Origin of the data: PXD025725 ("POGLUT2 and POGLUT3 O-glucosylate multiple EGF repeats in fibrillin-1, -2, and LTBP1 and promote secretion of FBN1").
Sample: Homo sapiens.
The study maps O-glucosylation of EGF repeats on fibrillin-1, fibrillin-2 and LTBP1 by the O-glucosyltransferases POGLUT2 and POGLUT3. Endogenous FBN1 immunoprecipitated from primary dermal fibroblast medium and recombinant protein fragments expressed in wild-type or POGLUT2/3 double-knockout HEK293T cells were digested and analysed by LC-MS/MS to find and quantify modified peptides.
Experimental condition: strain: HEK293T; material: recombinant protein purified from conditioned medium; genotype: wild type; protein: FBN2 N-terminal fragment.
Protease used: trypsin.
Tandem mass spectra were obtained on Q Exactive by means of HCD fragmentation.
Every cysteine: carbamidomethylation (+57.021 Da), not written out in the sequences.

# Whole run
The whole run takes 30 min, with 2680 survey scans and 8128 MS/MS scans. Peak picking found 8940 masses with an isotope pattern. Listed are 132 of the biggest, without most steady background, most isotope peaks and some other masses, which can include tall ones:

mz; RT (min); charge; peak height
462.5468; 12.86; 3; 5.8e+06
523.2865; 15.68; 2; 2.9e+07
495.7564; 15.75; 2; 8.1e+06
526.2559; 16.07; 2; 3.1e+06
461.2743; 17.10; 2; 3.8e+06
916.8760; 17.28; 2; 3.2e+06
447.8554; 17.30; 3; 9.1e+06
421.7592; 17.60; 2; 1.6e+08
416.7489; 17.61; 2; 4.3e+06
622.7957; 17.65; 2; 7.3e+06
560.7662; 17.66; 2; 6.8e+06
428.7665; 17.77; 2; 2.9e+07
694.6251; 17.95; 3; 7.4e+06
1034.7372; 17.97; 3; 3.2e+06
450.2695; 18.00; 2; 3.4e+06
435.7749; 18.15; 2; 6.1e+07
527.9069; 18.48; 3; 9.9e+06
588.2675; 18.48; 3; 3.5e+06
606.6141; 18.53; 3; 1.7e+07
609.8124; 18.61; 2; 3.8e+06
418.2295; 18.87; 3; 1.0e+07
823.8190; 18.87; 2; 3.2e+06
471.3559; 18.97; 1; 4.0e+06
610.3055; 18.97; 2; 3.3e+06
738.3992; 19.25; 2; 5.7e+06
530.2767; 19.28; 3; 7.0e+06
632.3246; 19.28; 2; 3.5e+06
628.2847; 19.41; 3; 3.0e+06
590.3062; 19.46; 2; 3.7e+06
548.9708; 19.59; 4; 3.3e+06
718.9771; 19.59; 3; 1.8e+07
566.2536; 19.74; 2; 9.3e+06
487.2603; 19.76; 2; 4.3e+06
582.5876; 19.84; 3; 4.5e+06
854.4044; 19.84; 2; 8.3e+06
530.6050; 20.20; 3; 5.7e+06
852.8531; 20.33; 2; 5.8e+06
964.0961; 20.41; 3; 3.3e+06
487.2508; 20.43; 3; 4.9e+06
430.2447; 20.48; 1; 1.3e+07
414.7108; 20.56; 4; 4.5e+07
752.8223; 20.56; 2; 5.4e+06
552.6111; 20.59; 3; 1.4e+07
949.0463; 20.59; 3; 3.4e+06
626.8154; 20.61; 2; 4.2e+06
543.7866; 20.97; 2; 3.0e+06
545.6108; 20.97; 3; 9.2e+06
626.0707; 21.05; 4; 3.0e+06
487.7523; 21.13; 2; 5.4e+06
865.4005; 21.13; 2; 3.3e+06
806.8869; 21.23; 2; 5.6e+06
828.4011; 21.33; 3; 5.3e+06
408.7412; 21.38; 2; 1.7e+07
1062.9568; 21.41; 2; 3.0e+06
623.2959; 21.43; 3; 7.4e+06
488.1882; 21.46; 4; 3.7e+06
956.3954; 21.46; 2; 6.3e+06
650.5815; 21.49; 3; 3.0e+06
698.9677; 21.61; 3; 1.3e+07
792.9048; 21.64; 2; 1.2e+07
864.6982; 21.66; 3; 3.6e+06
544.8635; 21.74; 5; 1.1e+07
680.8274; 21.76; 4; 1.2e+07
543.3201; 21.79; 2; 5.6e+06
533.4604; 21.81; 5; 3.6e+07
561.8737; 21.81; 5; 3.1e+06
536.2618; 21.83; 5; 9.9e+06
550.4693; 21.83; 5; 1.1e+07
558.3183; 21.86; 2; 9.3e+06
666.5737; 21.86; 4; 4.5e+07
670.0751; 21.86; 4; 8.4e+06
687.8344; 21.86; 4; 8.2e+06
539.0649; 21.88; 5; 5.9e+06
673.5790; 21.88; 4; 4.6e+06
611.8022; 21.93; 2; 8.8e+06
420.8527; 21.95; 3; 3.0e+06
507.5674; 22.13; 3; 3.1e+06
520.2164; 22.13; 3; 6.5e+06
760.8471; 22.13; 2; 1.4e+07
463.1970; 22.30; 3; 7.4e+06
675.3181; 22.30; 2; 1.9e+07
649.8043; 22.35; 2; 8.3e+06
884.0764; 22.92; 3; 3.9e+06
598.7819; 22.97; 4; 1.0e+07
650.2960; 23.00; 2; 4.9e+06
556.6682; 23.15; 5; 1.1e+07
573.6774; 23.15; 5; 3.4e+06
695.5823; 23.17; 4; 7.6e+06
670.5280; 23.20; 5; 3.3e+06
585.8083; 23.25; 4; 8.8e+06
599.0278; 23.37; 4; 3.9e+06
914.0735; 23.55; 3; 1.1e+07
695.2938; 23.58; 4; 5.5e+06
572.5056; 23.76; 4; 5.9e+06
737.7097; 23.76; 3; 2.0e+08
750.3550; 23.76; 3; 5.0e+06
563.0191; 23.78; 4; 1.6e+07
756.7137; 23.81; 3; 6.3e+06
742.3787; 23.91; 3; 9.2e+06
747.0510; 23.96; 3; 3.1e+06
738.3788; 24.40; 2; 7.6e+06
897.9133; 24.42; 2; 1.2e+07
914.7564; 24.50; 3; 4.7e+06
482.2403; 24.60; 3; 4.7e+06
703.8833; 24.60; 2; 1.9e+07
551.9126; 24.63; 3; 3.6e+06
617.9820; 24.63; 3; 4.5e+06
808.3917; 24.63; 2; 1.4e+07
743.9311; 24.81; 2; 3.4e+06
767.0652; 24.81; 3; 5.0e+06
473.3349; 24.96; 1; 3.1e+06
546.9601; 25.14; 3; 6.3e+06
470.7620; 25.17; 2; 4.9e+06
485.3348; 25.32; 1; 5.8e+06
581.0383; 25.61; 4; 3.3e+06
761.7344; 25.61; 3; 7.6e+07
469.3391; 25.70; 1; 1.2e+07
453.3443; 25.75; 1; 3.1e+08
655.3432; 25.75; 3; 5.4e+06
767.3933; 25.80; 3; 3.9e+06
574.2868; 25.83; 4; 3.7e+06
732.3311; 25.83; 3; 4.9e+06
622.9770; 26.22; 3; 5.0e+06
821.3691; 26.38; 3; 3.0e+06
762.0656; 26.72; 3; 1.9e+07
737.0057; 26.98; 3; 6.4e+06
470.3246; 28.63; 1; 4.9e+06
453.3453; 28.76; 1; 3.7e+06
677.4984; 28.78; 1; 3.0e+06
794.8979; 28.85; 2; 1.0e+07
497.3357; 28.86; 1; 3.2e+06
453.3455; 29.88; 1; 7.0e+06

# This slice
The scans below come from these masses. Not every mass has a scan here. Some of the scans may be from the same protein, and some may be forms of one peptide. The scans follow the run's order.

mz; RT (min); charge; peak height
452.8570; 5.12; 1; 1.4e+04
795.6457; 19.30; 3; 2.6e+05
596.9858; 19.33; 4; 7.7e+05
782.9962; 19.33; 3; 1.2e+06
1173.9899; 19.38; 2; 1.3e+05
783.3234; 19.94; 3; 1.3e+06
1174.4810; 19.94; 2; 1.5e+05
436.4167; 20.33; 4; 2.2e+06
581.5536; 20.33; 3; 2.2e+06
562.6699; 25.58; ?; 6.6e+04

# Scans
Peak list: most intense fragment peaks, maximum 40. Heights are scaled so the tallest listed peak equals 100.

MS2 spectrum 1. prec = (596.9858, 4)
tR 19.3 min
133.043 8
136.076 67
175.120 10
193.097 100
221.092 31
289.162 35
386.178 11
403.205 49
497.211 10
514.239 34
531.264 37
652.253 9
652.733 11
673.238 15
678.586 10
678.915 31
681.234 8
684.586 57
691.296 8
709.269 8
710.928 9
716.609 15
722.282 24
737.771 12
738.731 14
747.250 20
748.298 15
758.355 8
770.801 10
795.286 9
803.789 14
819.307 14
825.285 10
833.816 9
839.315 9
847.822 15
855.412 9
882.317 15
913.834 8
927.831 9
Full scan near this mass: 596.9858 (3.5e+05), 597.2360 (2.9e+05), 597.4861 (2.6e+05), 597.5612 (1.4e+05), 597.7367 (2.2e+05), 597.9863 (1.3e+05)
Peak identities: 175.120 -> y1 +R, 289.162 -> y3 +GG, 403.205 -> y4 +N, 531.264 -> y5 +Q, 691.296 -> y6 +C, 221.092 -> b2 +GY, 386.178 -> y4-17, 514.239 -> y5-17, 193.097 -> a2, 133.043 -> Imm-C(cam), 136.076 -> Imm-Y
Putative IDs:
1) GYIGTYCGQPVCENGCQNGGR + a calcium ion in place of two protons (+37.947 Da) (site open) | 0.40

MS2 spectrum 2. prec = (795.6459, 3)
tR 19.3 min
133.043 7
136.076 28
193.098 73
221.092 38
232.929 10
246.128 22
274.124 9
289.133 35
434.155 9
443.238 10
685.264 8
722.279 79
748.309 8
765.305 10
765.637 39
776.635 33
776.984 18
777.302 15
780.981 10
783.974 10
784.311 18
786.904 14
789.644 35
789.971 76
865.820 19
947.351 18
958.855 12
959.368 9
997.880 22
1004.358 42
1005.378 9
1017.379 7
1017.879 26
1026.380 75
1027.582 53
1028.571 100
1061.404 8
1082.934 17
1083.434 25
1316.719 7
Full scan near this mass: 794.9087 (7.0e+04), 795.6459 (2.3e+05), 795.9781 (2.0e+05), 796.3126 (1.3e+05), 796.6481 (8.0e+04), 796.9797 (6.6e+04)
Peak identities: -
Putative IDs: no confident match

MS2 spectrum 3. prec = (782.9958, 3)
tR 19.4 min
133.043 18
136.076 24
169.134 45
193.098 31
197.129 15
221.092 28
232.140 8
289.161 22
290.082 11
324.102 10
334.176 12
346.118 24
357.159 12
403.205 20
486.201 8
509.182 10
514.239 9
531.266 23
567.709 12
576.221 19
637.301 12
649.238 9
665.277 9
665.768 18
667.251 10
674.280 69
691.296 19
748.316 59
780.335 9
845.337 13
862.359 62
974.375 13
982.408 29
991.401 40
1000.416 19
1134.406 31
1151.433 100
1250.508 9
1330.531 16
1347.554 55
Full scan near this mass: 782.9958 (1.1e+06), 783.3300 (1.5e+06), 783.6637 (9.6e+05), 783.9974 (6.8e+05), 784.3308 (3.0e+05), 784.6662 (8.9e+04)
Peak identities: 232.140 -> y2 +GR, 289.161 -> y3 +G, 403.205 -> y4 +N, 531.266 -> y5 +Q, 691.296 -> y6 +C, 748.316 -> y7 +G, 862.359 -> y8 +N, 991.401 -> y9 +E, 1151.433 -> y10 +C, 576.221 -> y10(2+), 1250.508 -> y11 +V, 1347.554 -> y12 +P, 674.280 -> y12(2+), 221.092 -> b2 +GY, 334.176 -> b3 +I, 1000.416 -> b9, 514.239 -> y5-17, 845.337 -> y8-17, 974.375 -> y9-17, 1134.406 -> y10-17, 567.709 -> y10-17(2+), 1330.531 -> y12-17, 665.277 -> y12-18(2+), 665.768 -> y12-17(2+), 637.301 -> b6-18, 982.408 -> b9-18, 193.098 -> a2, 169.134 -> PV-28 internal, 197.129 -> PV internal, 290.082 -> CE internal, 324.102 -> YC internal, 346.118 -> CGQ internal, 357.159 -> PVC internal, 486.201 -> PVCE internal, 509.182 -> YCGQ internal, 133.043 -> Imm-C(cam), 136.076 -> Imm-Y
Putative IDs:
1) GYIGTYCGQPVCENGCQNGGR | 0.99

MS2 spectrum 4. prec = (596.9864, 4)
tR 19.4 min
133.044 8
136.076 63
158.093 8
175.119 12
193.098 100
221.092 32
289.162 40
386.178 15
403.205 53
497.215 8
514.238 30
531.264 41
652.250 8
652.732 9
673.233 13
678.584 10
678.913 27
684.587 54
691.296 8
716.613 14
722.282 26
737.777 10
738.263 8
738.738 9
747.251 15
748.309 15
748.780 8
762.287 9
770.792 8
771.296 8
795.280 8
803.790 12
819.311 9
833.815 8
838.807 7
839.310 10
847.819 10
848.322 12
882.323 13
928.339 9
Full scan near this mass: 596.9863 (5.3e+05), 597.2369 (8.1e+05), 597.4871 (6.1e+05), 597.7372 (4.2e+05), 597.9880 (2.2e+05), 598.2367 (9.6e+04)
Peak identities: 175.119 -> y1 +R, 289.162 -> y3 +GG, 403.205 -> y4 +N, 531.264 -> y5 +Q, 691.296 -> y6 +C, 748.309 -> y7 +G, 221.092 -> b2 +GY, 158.093 -> y1-17, 386.178 -> y4-17, 514.238 -> y5-17, 748.780 -> y13-17(2+), 193.098 -> a2, 133.044 -> Imm-C(cam), 136.076 -> Imm-Y
Putative IDs:
1) GYIGTYCGQPVCENGCQNGGR with a potassium ion in place of a proton (+37.956 Da) (unlocalised) | 0.40

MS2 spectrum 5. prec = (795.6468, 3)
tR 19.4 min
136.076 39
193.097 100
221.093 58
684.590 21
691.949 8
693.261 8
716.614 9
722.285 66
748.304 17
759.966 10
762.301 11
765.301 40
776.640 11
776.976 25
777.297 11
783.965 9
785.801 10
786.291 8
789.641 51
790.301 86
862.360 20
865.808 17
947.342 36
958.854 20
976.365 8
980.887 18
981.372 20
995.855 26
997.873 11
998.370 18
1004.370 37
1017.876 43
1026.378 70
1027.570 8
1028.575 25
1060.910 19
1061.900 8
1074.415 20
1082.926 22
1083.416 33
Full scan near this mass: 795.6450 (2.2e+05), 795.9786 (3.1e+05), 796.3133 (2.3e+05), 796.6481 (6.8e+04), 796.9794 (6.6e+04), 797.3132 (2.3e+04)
Peak identities: 862.360 -> y8, 693.261 -> y12(2+), 785.801 -> y14(2+) +GQ, 865.808 -> y15(2+) +C, 947.342 -> y16(2+) +Y, 997.873 -> y17(2+) +T, 1026.378 -> y18(2+) +G, 684.590 -> y18(3+), 1082.926 -> y19(2+) +I, 722.285 -> y19(3+), 776.640 -> y20(3+) +Y, 221.093 -> b2 +GY, 777.297 -> y14-17(2+), 1017.876 -> y18-17(2+), 1074.415 -> y19-17(2+), 193.097 -> a2, 789.641 -> precursor-18(3+), 136.076 -> Imm-Y, 776.976 -> y20(3+) iso1, 998.370 -> y17(2+) iso1
Putative IDs:
1) GYIGTYCGQPVCENGCQNGGR with a potassium ion in place of a proton (+37.956 Da) (unlocalised) | 0.40

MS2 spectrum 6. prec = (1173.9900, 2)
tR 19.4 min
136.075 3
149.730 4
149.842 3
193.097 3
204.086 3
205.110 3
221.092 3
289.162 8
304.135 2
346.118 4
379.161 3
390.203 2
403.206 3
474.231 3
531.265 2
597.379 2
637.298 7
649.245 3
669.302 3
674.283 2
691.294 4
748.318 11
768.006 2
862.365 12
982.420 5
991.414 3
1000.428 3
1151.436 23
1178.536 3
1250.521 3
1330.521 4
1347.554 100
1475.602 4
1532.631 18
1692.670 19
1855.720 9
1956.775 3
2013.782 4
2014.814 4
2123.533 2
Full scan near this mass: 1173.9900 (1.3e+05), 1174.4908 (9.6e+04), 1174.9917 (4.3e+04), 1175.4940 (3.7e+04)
The same neutral mass as scan 3, in a different charge state and at about the same time. Shared peaks include that scan's y6, y7, y8, y9, y10, y11, y12 and y12(2+).
Peak identities: 289.162 -> y3 +GGR, 403.206 -> y4 +N, 531.265 -> y5 +Q, 691.294 -> y6 +C, 748.318 -> y7 +G, 862.365 -> y8 +N, 991.414 -> y9 +E, 1151.436 -> y10 +C, 1250.521 -> y11 +V, 1347.554 -> y12 +P, 674.283 -> y12(2+), 1475.602 -> y13 +Q, 1532.631 -> y14 +G, 1692.670 -> y15 +C, 1855.720 -> y16 +Y, 1956.775 -> y17 +T, 2013.782 -> y18 +G, 221.092 -> b2 +GY, 1000.428 -> b9, 1330.521 -> y12-17, 474.231 -> b5-18, 637.298 -> b6-18, 982.420 -> b9-18, 1178.536 -> b11-18, 193.097 -> a2, 346.118 -> CGQ internal, 136.075 -> Imm-Y
Putative IDs:
1) GYIGTYCGQPVCENGCQNGGR | 0.99

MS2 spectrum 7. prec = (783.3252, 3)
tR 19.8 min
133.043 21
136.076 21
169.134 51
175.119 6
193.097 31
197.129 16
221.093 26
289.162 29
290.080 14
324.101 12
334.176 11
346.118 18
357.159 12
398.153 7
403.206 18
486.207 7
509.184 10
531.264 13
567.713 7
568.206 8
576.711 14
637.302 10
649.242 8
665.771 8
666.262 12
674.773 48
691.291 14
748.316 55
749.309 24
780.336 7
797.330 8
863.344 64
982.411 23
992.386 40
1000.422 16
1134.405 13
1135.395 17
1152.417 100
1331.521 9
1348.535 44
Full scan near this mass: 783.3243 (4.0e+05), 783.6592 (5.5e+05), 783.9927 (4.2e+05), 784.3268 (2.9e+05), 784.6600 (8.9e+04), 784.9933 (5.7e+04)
Relative to scan 3, this peptide measures about 0.99 Da heavier. The peaks in common include scan 3's b2, b3, b9, y3, y4, y5, y6 and y7. Shifted by that mass, divided by the ion's charge: scan 3's y8 to 863.344, y9 to 992.386, y10 to 1152.417, y10(2+) to 576.711, y12 to 1348.535.
Peak identities: 175.119 -> y1 +R, 289.162 -> y3 +GG, 403.206 -> y4 +N, 531.264 -> y5 +Q, 691.291 -> y6 +C, 748.316 -> y7 +G, 863.344 -> y8 +N[+0.9840], 992.386 -> y9 +E, 1152.417 -> y10 +C, 576.711 -> y10(2+), 1348.535 -> y12 +PV, 674.773 -> y12(2+), 221.093 -> b2 +GY, 334.176 -> b3 +I, 1000.422 -> b9, 1134.405 -> y10-18, 1135.395 -> y10-17, 1331.521 -> y12-17, 665.771 -> y12-18(2+), 666.262 -> y12-17(2+), 637.302 -> b6-18, 797.330 -> b7-18, 982.411 -> b9-18, 193.097 -> a2, 169.134 -> PV-28 internal, 197.129 -> PV internal, 290.080 -> CE internal, 324.101 -> YC internal, 346.118 -> CGQ internal, 357.159 -> PVC internal, 509.184 -> YCGQ internal, 133.043 -> Imm-C(cam), 136.076 -> Imm-Y
Putative IDs:
1) GYIGTYCGQPVCEN[+0.9840]GCQNGGR | 0.99

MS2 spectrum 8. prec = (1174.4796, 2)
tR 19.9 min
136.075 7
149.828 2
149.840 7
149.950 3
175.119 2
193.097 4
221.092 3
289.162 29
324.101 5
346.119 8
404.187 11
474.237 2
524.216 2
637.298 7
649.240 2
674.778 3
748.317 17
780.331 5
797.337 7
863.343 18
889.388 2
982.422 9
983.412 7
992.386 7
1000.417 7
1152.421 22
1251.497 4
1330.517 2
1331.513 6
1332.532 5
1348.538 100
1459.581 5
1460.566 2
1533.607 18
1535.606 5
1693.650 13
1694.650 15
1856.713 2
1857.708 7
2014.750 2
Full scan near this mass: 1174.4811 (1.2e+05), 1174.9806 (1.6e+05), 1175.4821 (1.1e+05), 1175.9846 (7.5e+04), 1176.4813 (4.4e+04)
Same neutral mass as scan 7, in a different charge state and at about the same time. Recurring here: scan 7's y1, y3, y7, y8, y9, y10, y12 and y12(2+).
Peak identities: 175.119 -> y1 +R, 289.162 -> y3 +GG, 748.317 -> y7, 863.343 -> y8 +N[+0.9840], 992.386 -> y9 +E, 1152.421 -> y10 +C, 1348.538 -> y12 +PV, 674.778 -> y12(2+), 1533.607 -> y14 +GQ, 1693.650 -> y15 +C, 1856.713 -> y16 +Y, 221.092 -> b2 +GY, 1000.417 -> b9, 1330.517 -> y12-18, 1331.513 -> y12-17, 1459.581 -> y13-17, 474.237 -> b5-18, 637.298 -> b6-18, 797.337 -> b7-18, 193.097 -> a2, 324.101 -> YC internal, 346.119 -> CGQ internal, 136.075 -> Imm-Y, 1694.650 -> y15 iso1
Putative IDs:
1) GYIGTYCGQPVCEN[+0.9840]GCQNGGR | 0.65
2) GYIGTYCGQPVCENGCQN[+0.9840]GGR | 0.35

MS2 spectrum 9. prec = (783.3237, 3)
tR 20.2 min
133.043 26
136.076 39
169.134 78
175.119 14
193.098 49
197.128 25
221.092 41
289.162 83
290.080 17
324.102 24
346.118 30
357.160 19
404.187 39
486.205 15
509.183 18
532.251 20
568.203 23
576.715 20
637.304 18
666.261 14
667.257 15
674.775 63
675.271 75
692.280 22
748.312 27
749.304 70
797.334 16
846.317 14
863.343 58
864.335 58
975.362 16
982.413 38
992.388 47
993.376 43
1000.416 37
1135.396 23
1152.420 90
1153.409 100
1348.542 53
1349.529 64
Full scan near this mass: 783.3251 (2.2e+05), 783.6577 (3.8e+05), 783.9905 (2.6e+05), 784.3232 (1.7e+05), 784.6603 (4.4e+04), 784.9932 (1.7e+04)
The same precursor as scan 7 and at about the same time. A modification may sit on another residue here, which would move the fragments between the two sites. The peaks in common include scan 7's y1, y3, y8, y9, y10, y10(2+), y12 and y12(2+).
Peak identities: 175.119 -> y1 +R, 289.162 -> y3 +GG, 404.187 -> y4 +N[+0.9840], 532.251 -> y5 +Q, 692.280 -> y6 +C, 749.304 -> y7 +G, 863.343 -> y8 +N, 992.388 -> y9 +E, 1152.420 -> y10 +C, 576.715 -> y10(2+), 1348.542 -> y12 +PV, 674.775 -> y12(2+), 221.092 -> b2 +GY, 1000.416 -> b9, 846.317 -> y8-17, 975.362 -> y9-17, 1135.396 -> y10-17, 568.203 -> y10-17(2+), 666.261 -> y12-17(2+), 637.304 -> b6-18, 797.334 -> b7-18, 982.413 -> b9-18, 193.098 -> a2, 169.134 -> PV-28 internal, 197.128 -> PV internal, 290.080 -> CE internal, 324.102 -> YC internal, 346.118 -> CGQ internal, 357.160 -> PVC internal, 486.205 -> PVCE internal, 509.183 -> YCGQ internal, 133.043 -> Imm-C(cam), 136.076 -> Imm-Y, 675.271 -> y12(2+) iso1
Putative IDs:
1) GYIGTYCGQPVCENGCQN[+0.9840]GGR | 0.99

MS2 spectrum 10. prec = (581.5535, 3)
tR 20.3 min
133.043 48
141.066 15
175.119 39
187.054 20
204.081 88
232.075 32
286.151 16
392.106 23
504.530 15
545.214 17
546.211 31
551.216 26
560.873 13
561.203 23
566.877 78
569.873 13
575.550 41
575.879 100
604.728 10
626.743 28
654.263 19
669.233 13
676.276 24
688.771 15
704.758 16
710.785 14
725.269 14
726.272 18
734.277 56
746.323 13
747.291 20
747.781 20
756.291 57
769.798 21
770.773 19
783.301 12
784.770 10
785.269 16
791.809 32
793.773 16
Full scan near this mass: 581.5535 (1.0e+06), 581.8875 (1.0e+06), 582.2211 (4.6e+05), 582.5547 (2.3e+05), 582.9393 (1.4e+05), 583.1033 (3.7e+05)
Peak identities: 175.119 -> y1 +R, 545.214 -> y9(2+), 626.743 -> y10(2+) +Y, 676.276 -> y11(2+) +V, 756.291 -> y12(2+) +C, 504.530 -> y12(3+), 791.809 -> y13(2+) +A, 232.075 -> b2 +CA, 392.106 -> b3 +C, 747.291 -> y12-18(2+), 747.781 -> y12-17(2+), 783.301 -> y13-17(2+), 133.043 -> a1, 204.081 -> a2, 575.550 -> precursor-18(3+), 575.879 -> precursor-17(3+)
Putative IDs:
1) CACVYGFTGPQCER, carrying a calcium ion in place of two protons (+37.947 Da) at an undetermined site | 0.35

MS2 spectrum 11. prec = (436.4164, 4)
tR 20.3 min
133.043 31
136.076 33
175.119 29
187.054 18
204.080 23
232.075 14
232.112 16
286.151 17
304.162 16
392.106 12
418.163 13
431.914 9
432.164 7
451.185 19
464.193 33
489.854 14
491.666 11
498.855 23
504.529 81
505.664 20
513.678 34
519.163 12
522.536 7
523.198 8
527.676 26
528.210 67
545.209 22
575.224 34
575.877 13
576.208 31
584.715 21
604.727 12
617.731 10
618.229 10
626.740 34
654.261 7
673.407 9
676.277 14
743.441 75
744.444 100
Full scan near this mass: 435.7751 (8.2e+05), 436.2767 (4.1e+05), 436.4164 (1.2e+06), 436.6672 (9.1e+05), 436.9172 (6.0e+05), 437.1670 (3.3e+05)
Peak identities: -
Putative IDs: no reliable match

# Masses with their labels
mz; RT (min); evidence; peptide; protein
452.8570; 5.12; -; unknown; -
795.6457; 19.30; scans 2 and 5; GYIGTYCGQPVCENGCQNGGR and a potassium ion in place of a proton (+37.956 Da), position not fixed by the fragments (only a guess); FBN2, if the peptide is right
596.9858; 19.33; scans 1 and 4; GYIGTYCGQPVCENGCQNGGR plus a potassium ion in place of a proton (+37.956 Da), site not determined (only a guess); FBN2, if the peptide is right
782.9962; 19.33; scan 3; GYIGTYCGQPVCENGCQNGGR; FBN2
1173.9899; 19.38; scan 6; GYIGTYCGQPVCENGCQNGGR; FBN2
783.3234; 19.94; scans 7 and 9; GYIGTYCGQPVCEN[+0.9840]GCQNGGR; FBN2
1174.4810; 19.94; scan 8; GYIGTYCGQPVCEN[+0.9840]GCQNGGR (site uncertain); FBN2
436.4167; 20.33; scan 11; unknown; -
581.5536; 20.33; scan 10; CACVYGFTGPQCER with a calcium ion in place of two protons (+37.947 Da); the site is not settled (only a guess); FBN2, if the peptide is right
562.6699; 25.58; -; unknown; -